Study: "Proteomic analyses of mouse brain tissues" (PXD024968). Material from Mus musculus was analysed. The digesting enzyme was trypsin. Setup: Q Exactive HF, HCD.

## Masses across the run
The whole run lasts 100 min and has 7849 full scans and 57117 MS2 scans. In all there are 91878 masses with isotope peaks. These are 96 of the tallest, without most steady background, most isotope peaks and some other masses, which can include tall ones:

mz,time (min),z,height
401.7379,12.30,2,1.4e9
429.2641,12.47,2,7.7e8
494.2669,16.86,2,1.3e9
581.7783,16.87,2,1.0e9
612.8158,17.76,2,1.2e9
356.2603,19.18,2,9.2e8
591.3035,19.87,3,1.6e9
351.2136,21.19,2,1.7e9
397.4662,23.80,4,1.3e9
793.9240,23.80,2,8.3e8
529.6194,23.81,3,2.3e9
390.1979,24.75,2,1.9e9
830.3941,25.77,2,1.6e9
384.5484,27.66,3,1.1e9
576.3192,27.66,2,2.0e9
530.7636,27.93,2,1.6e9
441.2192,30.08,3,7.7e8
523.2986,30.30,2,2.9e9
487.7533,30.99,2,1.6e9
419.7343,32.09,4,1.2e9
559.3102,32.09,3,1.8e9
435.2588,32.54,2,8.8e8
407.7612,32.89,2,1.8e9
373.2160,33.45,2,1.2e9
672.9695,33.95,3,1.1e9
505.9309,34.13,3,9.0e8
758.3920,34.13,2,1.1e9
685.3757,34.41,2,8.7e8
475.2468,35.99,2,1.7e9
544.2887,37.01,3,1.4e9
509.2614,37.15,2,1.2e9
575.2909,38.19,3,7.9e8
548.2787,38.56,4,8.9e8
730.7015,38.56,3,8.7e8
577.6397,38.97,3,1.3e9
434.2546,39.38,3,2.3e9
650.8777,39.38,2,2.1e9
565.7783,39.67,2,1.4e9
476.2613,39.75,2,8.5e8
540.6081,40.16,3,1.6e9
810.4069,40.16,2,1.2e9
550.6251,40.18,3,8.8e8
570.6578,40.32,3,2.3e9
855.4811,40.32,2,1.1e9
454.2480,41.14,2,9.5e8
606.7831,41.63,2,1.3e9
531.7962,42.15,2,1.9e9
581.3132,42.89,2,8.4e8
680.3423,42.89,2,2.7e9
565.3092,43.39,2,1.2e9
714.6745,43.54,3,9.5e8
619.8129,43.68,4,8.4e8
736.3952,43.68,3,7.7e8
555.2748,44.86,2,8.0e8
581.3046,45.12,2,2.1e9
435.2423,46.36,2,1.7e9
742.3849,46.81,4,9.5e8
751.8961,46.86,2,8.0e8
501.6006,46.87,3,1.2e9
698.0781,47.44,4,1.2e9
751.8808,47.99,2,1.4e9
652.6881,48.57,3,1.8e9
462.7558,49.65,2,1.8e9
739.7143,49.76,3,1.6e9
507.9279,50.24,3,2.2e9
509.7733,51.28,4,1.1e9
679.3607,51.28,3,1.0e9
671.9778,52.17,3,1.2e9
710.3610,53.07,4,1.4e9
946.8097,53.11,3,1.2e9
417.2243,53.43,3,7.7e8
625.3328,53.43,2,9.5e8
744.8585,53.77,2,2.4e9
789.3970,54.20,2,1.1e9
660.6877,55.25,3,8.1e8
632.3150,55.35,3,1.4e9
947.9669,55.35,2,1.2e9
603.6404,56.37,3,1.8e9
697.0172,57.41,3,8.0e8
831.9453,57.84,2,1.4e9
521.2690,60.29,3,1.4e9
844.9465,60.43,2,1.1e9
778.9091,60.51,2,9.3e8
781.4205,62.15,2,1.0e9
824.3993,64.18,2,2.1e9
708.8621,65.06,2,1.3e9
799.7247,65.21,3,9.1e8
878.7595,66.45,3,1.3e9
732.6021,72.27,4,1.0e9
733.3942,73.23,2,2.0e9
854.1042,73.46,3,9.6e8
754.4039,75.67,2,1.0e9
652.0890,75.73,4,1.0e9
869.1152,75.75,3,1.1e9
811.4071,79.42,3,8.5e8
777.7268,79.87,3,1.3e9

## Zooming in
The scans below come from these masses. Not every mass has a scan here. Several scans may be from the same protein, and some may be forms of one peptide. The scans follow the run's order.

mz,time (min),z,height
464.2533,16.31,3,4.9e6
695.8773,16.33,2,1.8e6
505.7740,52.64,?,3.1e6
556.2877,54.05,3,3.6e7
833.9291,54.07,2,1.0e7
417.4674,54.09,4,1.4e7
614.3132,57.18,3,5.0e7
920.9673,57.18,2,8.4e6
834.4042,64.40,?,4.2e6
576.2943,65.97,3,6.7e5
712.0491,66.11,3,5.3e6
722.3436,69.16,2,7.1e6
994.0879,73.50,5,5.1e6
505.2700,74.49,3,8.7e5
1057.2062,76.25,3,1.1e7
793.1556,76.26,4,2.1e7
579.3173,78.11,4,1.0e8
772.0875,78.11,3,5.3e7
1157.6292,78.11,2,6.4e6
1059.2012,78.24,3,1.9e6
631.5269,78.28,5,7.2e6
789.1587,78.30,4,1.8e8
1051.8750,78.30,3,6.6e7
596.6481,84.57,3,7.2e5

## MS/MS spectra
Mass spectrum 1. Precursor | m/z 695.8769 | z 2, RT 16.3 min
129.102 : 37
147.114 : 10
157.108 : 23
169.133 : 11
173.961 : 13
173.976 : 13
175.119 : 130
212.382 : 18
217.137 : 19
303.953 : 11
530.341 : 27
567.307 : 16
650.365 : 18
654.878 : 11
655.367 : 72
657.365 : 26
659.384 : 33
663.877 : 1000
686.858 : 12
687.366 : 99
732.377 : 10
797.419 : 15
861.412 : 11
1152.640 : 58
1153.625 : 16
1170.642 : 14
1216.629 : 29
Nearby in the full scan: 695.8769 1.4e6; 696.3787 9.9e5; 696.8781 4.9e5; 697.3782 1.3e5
Likeliest peptide: RM(+15.99)SLVEEGAVKR (90%)
Peaks accounted for:
parent-CH4SO(2+) 663.877
y(1) 175.119
parent-NH3(2+) 687.366
b(11)-CH4SO 1152.640
y(6) 659.384
b(11) 1216.629
y(5) 530.341
y(1)-H2O 157.108
b(7)-CH4SO 797.419
y(11)-CH4SO 1170.642
b(7) 861.412
b(6) 732.377

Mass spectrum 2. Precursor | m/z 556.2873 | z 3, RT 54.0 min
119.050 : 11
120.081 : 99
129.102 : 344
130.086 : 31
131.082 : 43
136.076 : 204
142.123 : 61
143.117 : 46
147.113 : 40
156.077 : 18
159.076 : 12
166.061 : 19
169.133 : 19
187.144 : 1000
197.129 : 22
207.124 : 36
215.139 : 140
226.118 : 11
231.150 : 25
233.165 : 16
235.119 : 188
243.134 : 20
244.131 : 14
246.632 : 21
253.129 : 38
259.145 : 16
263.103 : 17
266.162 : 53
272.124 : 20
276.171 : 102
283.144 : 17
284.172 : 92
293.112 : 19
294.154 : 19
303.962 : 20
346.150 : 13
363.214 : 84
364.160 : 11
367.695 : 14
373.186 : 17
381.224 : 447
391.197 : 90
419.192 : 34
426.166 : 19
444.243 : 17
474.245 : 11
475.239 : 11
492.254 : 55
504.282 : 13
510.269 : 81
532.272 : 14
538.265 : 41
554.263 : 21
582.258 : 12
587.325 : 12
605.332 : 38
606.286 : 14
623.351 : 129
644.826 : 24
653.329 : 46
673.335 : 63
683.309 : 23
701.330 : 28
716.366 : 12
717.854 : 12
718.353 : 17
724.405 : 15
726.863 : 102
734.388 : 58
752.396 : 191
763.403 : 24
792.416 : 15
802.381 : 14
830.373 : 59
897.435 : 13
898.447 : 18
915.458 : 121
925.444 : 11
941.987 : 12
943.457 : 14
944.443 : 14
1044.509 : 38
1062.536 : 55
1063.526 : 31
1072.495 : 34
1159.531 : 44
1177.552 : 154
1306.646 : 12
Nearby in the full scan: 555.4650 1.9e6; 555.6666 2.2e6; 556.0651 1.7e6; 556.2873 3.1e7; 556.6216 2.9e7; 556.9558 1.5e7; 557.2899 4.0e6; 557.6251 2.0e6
Likeliest peptide: TIFKDFYELEPHK (99%)
Peaks accounted for:
a(2) 187.144
y(3) 381.224
y(1)-H2O 129.102
Y immonium 136.076
b(6) 752.396
int(PH) 235.119
y(9) 1177.552
b(2) 215.139
y(5) 623.351
b(7) 915.458
y(11)(2+) 726.863
int(FK) 276.171
F immonium 120.081
y(2) 284.172
int(FKD) 391.197
y(3)-H2O 363.214
y(4) 510.269
b(6)-H2O 734.388
y(8) 1062.536
y(4)-H2O 492.254
y(2)-H2O 266.162
y(10)(2+) 653.329
y(9)-H2O 1159.531
int(FKDF) 538.265
y(1) 147.113
b(8) 1044.509
b(5) 605.332
int(PH-CO) 207.124
y(1)-NH3 130.086
b(2)-H2O 197.129
int(KDFY) 554.263
y(4)-H2O(2+) 246.632
int(EL) 243.134
int(YE) 293.112
int(DFY) 426.166
int(DF) 263.103
y(11)-NH3(2+) 718.353
a(6) 724.405
int(KD) 244.131
b(6)-H2O(2+) 367.695
int(EPH-H2O) 346.150
int(IFKD) 504.282
y(11)-H2O(2+) 717.854
b(5)-H2O 587.325
int(EPH) 364.160

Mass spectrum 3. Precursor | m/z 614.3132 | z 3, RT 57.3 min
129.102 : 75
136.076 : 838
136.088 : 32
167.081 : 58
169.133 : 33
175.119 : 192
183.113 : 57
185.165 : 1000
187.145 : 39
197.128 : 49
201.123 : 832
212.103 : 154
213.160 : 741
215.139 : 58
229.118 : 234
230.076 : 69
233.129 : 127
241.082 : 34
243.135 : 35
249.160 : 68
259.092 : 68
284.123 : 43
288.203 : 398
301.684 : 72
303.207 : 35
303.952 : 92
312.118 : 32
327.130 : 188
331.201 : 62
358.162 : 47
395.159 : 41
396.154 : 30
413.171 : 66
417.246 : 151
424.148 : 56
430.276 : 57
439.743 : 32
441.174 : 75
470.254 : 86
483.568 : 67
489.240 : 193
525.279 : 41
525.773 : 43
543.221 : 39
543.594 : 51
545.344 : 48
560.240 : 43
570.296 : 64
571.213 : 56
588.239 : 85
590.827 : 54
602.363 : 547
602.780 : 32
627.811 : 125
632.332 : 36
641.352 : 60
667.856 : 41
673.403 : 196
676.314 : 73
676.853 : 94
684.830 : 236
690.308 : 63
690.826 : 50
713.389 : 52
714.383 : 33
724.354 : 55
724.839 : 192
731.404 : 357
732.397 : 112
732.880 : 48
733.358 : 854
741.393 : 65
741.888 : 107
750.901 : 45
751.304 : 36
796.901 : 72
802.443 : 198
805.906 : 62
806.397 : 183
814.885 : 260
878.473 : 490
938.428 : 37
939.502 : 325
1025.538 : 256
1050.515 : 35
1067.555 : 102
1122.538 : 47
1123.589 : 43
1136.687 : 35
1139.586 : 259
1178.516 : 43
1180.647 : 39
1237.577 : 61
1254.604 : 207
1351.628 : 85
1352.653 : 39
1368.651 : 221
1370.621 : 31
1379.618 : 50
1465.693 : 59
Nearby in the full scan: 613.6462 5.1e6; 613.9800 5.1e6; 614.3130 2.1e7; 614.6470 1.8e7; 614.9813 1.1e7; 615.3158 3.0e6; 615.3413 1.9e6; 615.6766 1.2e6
Likeliest peptide: VLYPNDNFFEGKELR (99%)
Peaks accounted for:
a(2) 185.165
y(12)(2+) 733.358
Y immonium 136.076
b(2) 213.160
y(5) 602.363
y(7) 878.473
y(2) 288.203
y(6) 731.404
y(13)(2+) 814.885
y(9) 1139.586
y(8) 1025.538
y(11)(2+) 684.830
y(11) 1368.651
y(10) 1254.604
y(12)(3+) 489.240
y(1) 175.119
y(12)-NH3(2+) 724.839
int(PND) 327.130
int(PN) 212.103
y(3) 417.246
y(10)(2+) 627.811
int(PNDNF) 588.239
y(11)-NH3 1351.628
int(PNDN) 441.174
y(11)-NH3(2+) 676.314
y(5)(2+) 301.684
int(ND) 230.076
y(9)(2+) 570.296
y(10)-NH3 1237.577
y(12) 1465.693
int(EL-CO) 215.139
y(12)-H2O(2+) 724.354
y(6)-H2O 713.389
y(13)(3+) 543.594
y(4) 545.344
int(EL) 243.135
y(6)-NH3 714.383
y(7)(2+) 439.743

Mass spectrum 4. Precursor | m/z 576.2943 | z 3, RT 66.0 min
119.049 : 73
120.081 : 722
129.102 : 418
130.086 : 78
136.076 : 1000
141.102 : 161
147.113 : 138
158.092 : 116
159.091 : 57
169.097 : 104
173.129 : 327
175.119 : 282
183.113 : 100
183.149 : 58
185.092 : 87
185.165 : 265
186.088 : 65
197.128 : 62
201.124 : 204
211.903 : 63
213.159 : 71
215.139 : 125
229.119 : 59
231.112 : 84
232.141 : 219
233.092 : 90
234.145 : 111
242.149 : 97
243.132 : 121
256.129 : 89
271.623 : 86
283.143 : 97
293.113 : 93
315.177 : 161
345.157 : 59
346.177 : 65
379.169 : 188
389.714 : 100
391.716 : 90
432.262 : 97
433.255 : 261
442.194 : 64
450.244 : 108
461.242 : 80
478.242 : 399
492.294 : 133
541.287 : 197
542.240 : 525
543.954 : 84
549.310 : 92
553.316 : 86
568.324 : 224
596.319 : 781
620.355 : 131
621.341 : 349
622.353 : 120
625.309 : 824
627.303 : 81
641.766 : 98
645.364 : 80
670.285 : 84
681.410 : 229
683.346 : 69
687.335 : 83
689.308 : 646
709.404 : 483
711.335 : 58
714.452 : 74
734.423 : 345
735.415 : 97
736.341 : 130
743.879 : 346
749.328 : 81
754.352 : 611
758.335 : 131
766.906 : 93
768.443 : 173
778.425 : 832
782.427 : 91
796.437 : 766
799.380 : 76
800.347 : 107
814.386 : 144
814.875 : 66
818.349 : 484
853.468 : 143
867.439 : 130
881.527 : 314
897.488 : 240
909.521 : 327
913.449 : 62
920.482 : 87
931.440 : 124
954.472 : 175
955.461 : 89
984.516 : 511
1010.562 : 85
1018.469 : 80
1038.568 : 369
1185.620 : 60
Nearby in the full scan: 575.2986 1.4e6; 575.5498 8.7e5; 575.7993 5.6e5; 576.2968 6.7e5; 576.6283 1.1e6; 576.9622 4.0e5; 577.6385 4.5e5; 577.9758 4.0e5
Likeliest peptide: RIYYLSLEFYM(+15.99)GR (99%)
Peaks accounted for:
Y immonium 136.076
b(6)-H2O 778.425
y(5)-CH4SO 625.309
b(4) 596.319
b(6) 796.437
F immonium 120.081
y(5) 689.308
y(6)-CH4SO 754.352
y(4) 542.240
y(6) 818.349
b(5) 709.404
y(4)-CH4SO 478.242
b(8) 1038.568
int(LS-CO) 173.129
b(7) 909.521
a(7) 881.527
y(1) 175.119
b(3) 433.255
a(5) 681.410
a(4) 568.324
y(2) 232.141
int(LS) 201.124
y(8)-CH4SO 954.472
a(6) 768.443
y(3)-CH4SO 315.177
y(7)-CH4SO 867.439
int(LE-CO) 215.139
y(7) 931.440
int(LE) 243.132
y(1)-NH3 158.092
y(6)-H2O 800.347
b(6)-H2O(2+) 389.714
int(LS-H2O) 183.113
y(4)(2+) 271.623
a(8) 1010.562
y(8) 1018.469
b(9) 1185.620
y(5)(2+) 345.157

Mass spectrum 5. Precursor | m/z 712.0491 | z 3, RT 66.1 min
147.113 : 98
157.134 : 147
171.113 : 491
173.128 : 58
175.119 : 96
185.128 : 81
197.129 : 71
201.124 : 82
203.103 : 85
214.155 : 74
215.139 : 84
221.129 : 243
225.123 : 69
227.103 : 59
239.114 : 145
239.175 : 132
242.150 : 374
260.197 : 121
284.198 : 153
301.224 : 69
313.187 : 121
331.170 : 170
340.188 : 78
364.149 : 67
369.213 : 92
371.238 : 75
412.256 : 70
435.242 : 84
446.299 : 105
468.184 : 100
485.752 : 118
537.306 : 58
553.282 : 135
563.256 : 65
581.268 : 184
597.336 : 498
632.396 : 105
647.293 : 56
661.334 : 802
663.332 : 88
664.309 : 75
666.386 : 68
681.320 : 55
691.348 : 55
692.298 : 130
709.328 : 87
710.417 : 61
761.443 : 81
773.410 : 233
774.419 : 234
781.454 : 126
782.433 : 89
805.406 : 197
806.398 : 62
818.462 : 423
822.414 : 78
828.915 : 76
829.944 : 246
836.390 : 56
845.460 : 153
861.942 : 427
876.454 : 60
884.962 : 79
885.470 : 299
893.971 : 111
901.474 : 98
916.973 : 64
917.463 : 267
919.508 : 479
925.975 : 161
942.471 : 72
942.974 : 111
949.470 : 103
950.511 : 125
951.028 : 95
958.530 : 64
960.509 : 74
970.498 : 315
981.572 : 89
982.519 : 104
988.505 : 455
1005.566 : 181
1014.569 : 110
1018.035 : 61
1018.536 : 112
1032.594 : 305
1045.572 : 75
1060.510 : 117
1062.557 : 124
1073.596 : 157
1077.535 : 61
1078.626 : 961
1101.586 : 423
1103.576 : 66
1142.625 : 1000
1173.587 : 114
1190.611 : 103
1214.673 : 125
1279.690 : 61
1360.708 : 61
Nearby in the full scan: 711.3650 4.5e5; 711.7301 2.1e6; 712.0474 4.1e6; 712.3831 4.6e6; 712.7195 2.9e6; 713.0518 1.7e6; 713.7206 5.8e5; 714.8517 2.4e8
Likeliest peptide: VAIQLNDTHPSLAIPELM(+15.99)R (99%)
Peaks accounted for:
y(10) 1142.625
y(10)-CH4SO 1078.626
y(5) 661.334
y(5)-CH4SO 597.336
b(2) 171.113
y(15)(2+) 861.942
y(16)-NH3(2+) 917.463
y(15)-CH4SO(2+) 829.944
y(6) 774.419
y(14)-CH4SO(2+) 773.410
y(14)(2+) 805.406
y(5)(2+) 331.170
y(16)(2+) 925.975
b(3) 284.198
y(7) 845.460
y(7)-CH4SO 781.454
int(AIQ) 313.187
y(18)(2+) 13C 1018.536
y(16)-CH4SO(2+) 893.971
y(17)(2+) 982.519
int(NDTH) 468.184
y(1) 175.119
int(PSLA) 369.213
y(9)-CH4SO 981.572
y(3) 435.242
int(IPE) 340.188
y(3)-CH4SO 371.238
y(9) 1045.572
b(4) 412.256
y(8) 958.530
y(16)-H2O(2+) 916.973
b(13) 1360.708
y(18)(2+) 1018.035
y(6)-CH4SO 710.417
y(11) 1279.690
Another precursor seems to contribute: STTLRVDQSILTGESVSVIK/3 at m/z 711.73, with y(1) 147.113, y(2) 260.197, y(4) 446.299, y(6) 632.396, y(7) 761.443, y(8) 818.462, b(8) 901.474, y(9) 919.508, b(9) 988.505, y(10) 1032.594, b(10) 1101.586, b(11) 1214.673

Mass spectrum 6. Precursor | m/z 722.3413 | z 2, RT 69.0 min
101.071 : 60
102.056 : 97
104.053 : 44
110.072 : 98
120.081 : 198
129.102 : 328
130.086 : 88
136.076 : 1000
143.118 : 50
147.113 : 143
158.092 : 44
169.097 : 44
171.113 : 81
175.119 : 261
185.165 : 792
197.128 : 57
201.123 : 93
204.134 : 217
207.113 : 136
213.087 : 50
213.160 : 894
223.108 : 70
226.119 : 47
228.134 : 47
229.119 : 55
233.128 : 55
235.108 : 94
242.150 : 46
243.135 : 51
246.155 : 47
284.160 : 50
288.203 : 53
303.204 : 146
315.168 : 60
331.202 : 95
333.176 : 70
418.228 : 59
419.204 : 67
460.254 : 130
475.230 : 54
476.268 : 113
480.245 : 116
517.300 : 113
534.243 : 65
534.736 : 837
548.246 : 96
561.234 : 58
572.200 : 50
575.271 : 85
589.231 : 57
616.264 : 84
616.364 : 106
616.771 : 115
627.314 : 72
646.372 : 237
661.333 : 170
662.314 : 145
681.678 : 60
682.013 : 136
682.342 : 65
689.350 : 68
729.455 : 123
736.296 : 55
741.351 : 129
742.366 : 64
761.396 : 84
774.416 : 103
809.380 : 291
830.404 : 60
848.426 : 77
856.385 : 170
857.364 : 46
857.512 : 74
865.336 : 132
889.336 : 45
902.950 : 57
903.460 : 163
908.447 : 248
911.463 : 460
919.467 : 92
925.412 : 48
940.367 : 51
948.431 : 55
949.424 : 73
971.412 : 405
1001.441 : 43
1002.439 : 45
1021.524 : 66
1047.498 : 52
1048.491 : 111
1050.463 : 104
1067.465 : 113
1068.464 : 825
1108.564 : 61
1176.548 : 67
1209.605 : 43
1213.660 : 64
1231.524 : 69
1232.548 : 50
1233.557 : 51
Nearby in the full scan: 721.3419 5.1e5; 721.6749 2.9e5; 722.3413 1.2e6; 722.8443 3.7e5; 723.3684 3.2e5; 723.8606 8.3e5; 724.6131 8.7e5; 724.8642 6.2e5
Relative to scan 3, the neutral mass is about 397.25 Da lighter. The peaks in common include that scan's b(2). Shifted by that mass, divided by the ion's charge: scan 3's y(11) to 971.412 (y(8) here), y(12) to 1068.464 (y(9) here), y(12)(2+) to 534.736 (y(9)(2+) here), y(13)(2+) to 616.264 (y(10)(2+) here).
Likeliest peptide: VLYPN(+0.98)DNFFEGK (98%)
Peaks accounted for:
Y immonium 136.076
b(2) 213.160
y(9)(2+) 534.736
y(9) 1068.464
a(2) 185.165
y(8) 971.412
y(1)-H2O 129.102
y(2) 204.134
F immonium 120.081
y(7) 856.385
y(1) 147.113
y(6) 741.351
y(4) 480.245
y(10)(2+) 13C 616.771
y(9)-H2O 1050.463
E immonium 102.056
y(1)-NH3 130.086
y(10)(2+) 616.264
y(5) 627.314
y(3) 333.176
y(10) 1231.524
y(3)-H2O 315.168
int(PN(+0.98)DNFF) 736.296
int(PN(+0.98)) 213.087

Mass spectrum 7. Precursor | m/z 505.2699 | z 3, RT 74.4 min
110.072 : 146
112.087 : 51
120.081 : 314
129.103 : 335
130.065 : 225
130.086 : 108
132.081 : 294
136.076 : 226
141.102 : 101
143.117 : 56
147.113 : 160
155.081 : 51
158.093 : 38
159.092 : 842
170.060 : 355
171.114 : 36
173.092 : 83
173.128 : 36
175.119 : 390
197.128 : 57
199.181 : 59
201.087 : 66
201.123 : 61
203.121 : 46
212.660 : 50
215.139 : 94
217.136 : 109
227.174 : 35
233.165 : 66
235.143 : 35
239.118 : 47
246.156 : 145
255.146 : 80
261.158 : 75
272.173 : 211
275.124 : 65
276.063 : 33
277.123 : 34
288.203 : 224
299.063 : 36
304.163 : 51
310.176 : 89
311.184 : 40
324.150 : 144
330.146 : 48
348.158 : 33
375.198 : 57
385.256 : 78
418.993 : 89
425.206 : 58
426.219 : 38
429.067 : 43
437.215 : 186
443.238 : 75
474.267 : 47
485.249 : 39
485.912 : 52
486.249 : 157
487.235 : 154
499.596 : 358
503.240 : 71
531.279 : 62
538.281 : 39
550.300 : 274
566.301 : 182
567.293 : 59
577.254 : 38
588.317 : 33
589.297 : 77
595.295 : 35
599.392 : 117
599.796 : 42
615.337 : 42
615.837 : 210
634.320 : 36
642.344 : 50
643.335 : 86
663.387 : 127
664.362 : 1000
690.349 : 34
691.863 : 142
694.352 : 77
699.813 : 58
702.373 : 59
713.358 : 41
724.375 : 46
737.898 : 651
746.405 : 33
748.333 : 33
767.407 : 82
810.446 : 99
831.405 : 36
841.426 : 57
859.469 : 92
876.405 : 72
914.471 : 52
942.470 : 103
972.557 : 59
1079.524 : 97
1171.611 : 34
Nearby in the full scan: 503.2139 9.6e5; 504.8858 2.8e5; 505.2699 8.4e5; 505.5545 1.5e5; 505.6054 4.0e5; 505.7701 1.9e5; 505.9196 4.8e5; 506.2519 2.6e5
Likeliest peptide: no confident match

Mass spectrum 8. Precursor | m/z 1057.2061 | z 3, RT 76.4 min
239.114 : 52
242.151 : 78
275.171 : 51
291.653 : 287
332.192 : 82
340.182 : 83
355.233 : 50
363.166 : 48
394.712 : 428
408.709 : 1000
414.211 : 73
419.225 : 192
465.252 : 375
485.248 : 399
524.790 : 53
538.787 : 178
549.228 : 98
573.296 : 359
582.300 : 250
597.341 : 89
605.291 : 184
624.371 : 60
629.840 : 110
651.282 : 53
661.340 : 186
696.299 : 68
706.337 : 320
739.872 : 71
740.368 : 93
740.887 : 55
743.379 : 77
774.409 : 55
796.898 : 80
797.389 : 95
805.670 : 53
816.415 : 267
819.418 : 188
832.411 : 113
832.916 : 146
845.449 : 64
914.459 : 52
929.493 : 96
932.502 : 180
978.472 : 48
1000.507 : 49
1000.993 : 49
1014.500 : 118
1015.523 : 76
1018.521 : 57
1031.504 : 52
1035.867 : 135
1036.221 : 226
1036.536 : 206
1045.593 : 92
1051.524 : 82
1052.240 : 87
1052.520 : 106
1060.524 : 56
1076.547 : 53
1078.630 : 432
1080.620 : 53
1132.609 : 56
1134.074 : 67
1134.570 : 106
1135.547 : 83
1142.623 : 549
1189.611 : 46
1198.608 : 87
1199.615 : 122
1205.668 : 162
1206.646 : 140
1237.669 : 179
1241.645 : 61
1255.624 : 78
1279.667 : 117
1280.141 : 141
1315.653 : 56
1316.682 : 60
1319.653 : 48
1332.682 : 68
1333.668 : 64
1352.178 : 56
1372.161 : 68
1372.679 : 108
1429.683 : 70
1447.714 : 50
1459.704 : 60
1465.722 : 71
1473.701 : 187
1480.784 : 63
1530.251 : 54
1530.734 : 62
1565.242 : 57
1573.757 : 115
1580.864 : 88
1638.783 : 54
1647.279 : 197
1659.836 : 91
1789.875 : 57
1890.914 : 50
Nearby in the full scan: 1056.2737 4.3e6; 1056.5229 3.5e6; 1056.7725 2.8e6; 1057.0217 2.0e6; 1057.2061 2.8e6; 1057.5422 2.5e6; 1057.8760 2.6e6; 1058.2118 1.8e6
Against scan 5, this peptide measures about 1035.47 Da heavier. Shared peaks include that scan's y(5), y(6), y(7), y(10) and y(11). Shifted by that mass: that scan's b(3) to 1319.653 (b(12) here), b(4) to 1447.714 (b(13) here).
Likeliest peptide: TNFDAFPDKVAIQLNDTHPSLAIPELM(+15.99)R (90%)
Peaks accounted for:
y(10) 1142.623
y(10)-CH4SO 1078.630
y(5) 661.340
y(22)(2+) 1237.669
parent-CH4SO(3+) 1035.867
b(18)(2+) 1014.500
y(11) 1279.667
b(5) 549.228
y(13)-NH3(2+) 13C 740.368
b(22)(2+) 1198.608
b(10) 1135.547
parent-NH3(3+) 1051.524
y(14)-NH3(2+) 796.898
y(13)-NH3(2+) 739.872
b(13)-H2O 1429.683
b(6) 696.299
y(7) 845.449
b(16) 1789.875
y(6) 774.409
b(17) 1890.914
b(13) 1447.714
b(3) 363.166
b(12) 1319.653
b(22)-H2O(2+) 1189.611

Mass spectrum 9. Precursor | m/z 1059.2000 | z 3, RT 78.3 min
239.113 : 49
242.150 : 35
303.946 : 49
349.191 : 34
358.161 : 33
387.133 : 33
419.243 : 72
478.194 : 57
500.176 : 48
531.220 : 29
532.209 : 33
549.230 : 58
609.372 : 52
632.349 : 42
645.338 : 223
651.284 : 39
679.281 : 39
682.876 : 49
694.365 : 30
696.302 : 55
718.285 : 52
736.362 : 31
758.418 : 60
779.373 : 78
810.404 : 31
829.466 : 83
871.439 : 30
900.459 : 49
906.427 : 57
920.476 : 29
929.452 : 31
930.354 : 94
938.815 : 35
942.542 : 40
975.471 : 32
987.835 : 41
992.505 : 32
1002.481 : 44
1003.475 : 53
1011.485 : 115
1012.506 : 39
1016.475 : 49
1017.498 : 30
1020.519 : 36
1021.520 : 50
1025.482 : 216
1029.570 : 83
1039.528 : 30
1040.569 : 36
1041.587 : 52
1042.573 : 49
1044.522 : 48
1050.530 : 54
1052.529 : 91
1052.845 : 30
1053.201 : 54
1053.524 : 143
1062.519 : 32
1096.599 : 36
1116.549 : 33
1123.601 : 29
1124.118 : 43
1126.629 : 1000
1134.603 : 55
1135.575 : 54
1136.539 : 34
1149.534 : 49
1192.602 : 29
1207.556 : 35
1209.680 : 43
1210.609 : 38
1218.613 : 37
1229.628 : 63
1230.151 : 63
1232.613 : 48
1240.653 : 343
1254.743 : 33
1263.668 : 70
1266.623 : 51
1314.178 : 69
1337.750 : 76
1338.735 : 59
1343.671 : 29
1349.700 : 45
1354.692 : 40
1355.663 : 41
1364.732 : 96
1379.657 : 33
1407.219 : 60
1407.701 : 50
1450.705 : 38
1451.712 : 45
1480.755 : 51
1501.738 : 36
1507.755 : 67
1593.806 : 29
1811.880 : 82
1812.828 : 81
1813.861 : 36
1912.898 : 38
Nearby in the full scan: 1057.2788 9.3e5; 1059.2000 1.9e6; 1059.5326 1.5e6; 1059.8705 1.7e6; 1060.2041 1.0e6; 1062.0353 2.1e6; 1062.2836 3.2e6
Compared with scan 8, the neutral mass is about 5.98 Da heavier. Shared peaks include scan 8's b(5) and b(6). Moved by the same mass, divided by the ion's charge: scan 8's y(22)(2+) to 1240.653.
Likeliest peptide: TNFDAFPDKVAIQLNDTHPSLAIPELMR and a sodium ion in place of a proton (+21.982 Da), position not fixed by the fragments (90%)
Peaks accounted for:
y(10) 1126.629
y(22)(2+) 1240.653
y(5) 645.338
b(18)(2+) 1025.482
parent-NH3(3+) 1053.524
y(12) 1364.732
b(8) 930.354
y(9) 1029.570
y(7) 829.466
b(16) 1811.880
y(3) 419.243
y(11) 1263.668
y(23)(2+) 1314.178
y(25)(2+) 1407.219
y(6) 758.418
b(5) 549.230
b(16)(2+) 906.427
b(4) 478.194
b(6) 696.302
parent-H2O(3+) 1053.201
y(26)(2+) 1480.755
int(TH) 239.113
y(12)(2+) 682.876
b(18)-H2O(2+) 1016.475
y(24)(2+) 1349.700
b(13)-H2O 1451.712
y(11)(2+) 632.349
y(8) 942.542
b(6)-NH3 679.281
b(17) 1912.898
int(IQ) 242.150
b(5)-NH3 532.209
y(20)(2+) 1123.601
y(14) 1593.806
b(5)-H2O 531.220

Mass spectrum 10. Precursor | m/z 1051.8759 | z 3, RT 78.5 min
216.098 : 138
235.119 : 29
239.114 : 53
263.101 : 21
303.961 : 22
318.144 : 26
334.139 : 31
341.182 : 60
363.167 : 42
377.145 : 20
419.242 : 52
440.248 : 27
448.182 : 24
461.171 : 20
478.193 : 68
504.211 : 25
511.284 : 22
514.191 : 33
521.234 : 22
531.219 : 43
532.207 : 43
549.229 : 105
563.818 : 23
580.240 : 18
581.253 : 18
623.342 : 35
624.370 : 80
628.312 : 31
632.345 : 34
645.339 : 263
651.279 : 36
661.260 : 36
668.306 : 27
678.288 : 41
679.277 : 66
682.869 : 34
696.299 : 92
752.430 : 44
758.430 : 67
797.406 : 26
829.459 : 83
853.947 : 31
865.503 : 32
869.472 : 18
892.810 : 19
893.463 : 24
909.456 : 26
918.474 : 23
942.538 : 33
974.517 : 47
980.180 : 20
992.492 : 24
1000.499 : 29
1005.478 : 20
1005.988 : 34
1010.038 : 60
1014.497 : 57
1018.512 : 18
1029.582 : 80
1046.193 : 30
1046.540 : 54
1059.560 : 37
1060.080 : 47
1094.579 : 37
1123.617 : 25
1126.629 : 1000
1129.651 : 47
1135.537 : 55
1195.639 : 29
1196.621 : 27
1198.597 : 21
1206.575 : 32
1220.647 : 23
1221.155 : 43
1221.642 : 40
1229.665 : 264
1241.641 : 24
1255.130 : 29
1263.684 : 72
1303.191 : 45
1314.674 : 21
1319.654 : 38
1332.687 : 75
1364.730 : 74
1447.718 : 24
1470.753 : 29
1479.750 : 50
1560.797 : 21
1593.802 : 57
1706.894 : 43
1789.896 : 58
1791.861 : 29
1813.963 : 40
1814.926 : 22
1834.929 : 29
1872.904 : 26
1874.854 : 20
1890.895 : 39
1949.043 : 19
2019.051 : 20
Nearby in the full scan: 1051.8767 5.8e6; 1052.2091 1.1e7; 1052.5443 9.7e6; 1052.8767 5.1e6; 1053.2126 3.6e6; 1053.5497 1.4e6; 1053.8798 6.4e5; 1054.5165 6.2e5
Relative to scan 8, the neutral mass is about 15.99 Da lighter. Shared peaks include that scan's b(6), b(10), b(12), b(13), b(16), b(17), b(18)(2+) and b(22)(2+). Shifted by that mass: scan 8's y(5) to 645.339, y(6) to 758.430, y(7) to 829.459, y(10) to 1126.629, y(11) to 1263.684.
Likeliest peptide: TNFDAFPDKVAIQLNDTHPSLAIPELMR (99%)
Peaks accounted for:
y(10) 1126.629
y(22)(2+) 1229.665
y(5) 645.339
b(2) 216.098
b(5) 549.229
b(6) 696.299
y(7) 829.459
y(9) 1029.582
int(PDKVAI) 624.370
y(12) 1364.730
y(11) 1263.684
b(4) 478.193
y(6) 758.430
b(6)-NH3 679.277
int(PDK) 341.182
y(18)(2+) 1010.038
b(16) 1789.896
y(14) 1593.802
b(18)(2+) 1014.497
b(10) 1135.537
int(TH) 239.114
y(3) 419.242
y(13) 1479.750
y(17)(2+) 974.517
y(23)(2+) 1303.191
y(15) 1706.894
y(22)-NH3(2+) 1221.155
b(5)-NH3 532.207
b(5)-H2O 531.219
b(3) 363.167
b(6)-H2O 678.288
b(17) 1890.895
b(12) 1319.654
y(19)(2+) 1059.560
y(11)-H2O(2+) 623.342
y(12)(2+) 682.869
b(18)-NH3(2+) 1005.988
y(11)(2+) 632.345
y(8) 942.538
b(11) 1206.575
y(5)-NH3 628.312
int(FDA) 334.139
y(15)(2+) 853.947
parent-NH3(3+) 1046.193
y(16) 1834.929
int(HP) 235.119
b(23)(2+) 1255.130
a(6) 668.306
int(PDKV) 440.248
b(17)-H2O 1872.904
y(14)(2+) 797.406
y(16)-NH3(2+) 909.456
y(20)(2+) 1123.617
int(NFDA) 448.182
b(13) 1447.718
y(22)-H2O(2+) 1220.647
y(10)(2+) 563.818
int(PDKVA) 511.284
a(5) 521.234
b(22)(2+) 1198.597
b(14) 1560.797
int(FD) 263.101
y(18) 2019.051
y(26)(3+) 980.180
int(NFD) 377.145
b(4)-NH3 461.171
b(18)-H2O(2+) 1005.478

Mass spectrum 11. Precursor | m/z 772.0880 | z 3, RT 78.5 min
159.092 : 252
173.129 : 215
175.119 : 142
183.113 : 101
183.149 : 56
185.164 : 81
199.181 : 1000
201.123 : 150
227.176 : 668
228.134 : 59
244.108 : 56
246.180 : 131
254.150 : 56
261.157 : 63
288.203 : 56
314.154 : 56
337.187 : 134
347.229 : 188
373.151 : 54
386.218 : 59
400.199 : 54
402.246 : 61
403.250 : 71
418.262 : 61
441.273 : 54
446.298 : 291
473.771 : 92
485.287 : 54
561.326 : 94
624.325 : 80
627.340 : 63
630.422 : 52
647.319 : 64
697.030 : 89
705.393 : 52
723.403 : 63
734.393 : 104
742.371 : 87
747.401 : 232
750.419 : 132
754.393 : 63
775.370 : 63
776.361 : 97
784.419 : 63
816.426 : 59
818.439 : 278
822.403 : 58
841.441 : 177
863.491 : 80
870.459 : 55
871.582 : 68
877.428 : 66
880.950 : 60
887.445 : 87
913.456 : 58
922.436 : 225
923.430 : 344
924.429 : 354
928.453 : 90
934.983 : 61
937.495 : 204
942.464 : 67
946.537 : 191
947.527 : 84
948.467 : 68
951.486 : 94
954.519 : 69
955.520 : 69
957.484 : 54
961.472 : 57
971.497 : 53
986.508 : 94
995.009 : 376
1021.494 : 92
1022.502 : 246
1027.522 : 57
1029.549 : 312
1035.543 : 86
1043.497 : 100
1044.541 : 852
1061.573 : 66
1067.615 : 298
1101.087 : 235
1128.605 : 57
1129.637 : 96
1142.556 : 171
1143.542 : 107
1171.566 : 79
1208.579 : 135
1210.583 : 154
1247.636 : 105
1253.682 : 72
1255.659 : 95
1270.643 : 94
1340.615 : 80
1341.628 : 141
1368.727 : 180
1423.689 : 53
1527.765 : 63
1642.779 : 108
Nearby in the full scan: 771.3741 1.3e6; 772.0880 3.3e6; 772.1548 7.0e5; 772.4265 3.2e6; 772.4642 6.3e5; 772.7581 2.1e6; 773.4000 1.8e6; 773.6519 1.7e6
Likeliest peptide: ILVDLERLDWDKAWDVTVK (99%)
Peaks accounted for:
a(2) 199.181
y(17)(2+) 1044.541
b(2) 227.176
y(16)(2+) 995.009
b(9) 1067.615
y(4) 446.298
y(7) 818.439
W immonium 159.092
y(18)(2+) 1101.087
y(6) 747.401
int(VT-CO) 173.129
y(15)(2+) 937.495
y(8) 946.537
y(3) 347.229
b(11) 1368.727
int(VT) 201.123
y(2) 246.180
y(10) 1247.636
y(18)(3+) 734.393
int(VT-H2O) 183.113
y(5) 561.326
y(16)-NH3(2+) 986.508
y(8)(2+) 473.771
y(17)-H2O(2+) 1035.543
y(10)(2+) 624.325
b(10) 1253.682
y(9) 1061.573
b(13)(2+) 784.419
b(10)(2+) 627.340
b(15)(2+) 934.983
y(14)(2+) 880.950
y(13)(2+) 816.426
int(KAW) 386.218
b(4) 441.273
int(AWD) 373.151

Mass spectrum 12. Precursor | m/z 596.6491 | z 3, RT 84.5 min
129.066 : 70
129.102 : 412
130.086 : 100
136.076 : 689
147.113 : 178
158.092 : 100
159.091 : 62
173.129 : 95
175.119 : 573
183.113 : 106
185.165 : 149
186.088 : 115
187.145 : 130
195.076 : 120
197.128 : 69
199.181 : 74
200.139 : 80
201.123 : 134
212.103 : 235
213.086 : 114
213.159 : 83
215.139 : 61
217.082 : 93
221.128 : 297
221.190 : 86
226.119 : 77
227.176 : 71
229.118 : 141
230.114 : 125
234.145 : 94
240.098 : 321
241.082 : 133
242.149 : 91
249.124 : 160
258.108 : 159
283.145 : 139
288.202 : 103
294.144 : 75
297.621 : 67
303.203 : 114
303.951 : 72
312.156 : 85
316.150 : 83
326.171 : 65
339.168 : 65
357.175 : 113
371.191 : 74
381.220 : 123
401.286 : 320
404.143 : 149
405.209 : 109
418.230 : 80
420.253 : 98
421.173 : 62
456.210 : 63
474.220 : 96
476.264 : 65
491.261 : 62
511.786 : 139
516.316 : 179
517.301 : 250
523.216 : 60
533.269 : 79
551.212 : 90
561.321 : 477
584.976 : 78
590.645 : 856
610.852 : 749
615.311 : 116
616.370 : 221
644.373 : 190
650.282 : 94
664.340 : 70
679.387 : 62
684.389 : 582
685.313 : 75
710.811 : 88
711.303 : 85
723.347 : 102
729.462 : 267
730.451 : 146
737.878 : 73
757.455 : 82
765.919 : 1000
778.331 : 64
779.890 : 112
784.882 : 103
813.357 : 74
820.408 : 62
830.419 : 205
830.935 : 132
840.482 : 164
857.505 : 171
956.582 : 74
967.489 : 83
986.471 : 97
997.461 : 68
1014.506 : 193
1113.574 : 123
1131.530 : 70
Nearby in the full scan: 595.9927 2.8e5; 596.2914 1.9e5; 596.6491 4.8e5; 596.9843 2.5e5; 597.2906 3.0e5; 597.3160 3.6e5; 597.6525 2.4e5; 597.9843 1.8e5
Likeliest peptide: no peptide assigned

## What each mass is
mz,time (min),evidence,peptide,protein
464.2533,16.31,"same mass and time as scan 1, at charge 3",RM(+15.99)SLVEEGAVKR,Pygm
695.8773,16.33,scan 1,RM(+15.99)SLVEEGAVKR,Pygm
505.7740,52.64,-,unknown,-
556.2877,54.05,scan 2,TIFKDFYELEPHK,Pygm
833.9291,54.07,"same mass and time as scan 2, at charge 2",TIFKDFYELEPHK,Pygm
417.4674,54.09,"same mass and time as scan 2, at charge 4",TIFKDFYELEPHK,Pygm
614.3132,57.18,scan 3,VLYPNDNFFEGKELR,Pygm (or a close relative)
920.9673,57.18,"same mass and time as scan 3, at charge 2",VLYPNDNFFEGKELR,Pygm (or a close relative)
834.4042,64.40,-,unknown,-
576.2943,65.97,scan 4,RIYYLSLEFYM(+15.99)GR,Pygm (or a close relative)
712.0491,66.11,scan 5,VAIQLNDTHPSLAIPELM(+15.99)R,Pygm
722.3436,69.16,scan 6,VLYPN(+0.98)DNFFEGK,Pygm (or a close relative)
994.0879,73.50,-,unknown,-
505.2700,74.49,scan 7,unknown,-
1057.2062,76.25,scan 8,TNFDAFPDKVAIQLNDTHPSLAIPELM(+15.99)R,Pygm
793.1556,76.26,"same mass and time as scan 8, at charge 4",TNFDAFPDKVAIQLNDTHPSLAIPELM(+15.99)R,Pygm
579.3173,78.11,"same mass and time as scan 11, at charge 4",ILVDLERLDWDKAWDVTVK,Pygm
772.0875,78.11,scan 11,ILVDLERLDWDKAWDVTVK,Pygm
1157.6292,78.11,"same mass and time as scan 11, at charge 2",ILVDLERLDWDKAWDVTVK,Pygm
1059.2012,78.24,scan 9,TNFDAFPDKVAIQLNDTHPSLAIPELMR with a sodium ion in place of a proton (+21.982 Da) (unlocalised),Pygm
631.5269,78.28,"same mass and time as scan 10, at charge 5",TNFDAFPDKVAIQLNDTHPSLAIPELMR,Pygm
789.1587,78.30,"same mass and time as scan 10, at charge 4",TNFDAFPDKVAIQLNDTHPSLAIPELMR,Pygm
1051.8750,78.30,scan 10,TNFDAFPDKVAIQLNDTHPSLAIPELMR,Pygm
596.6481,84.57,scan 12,unknown,-

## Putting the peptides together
- Scans 1, 2, 3, 4, 5, 6, 8, 9, 10 and 11: 8 peptides of Glycogen phosphorylase, muscle form (Pygm, Q9WUB3). These scans cover residues 82-94, 279-293, 325-371, 428-439 and 467-479 of its 842 residues. 3 of the peptides could also come from a close relative.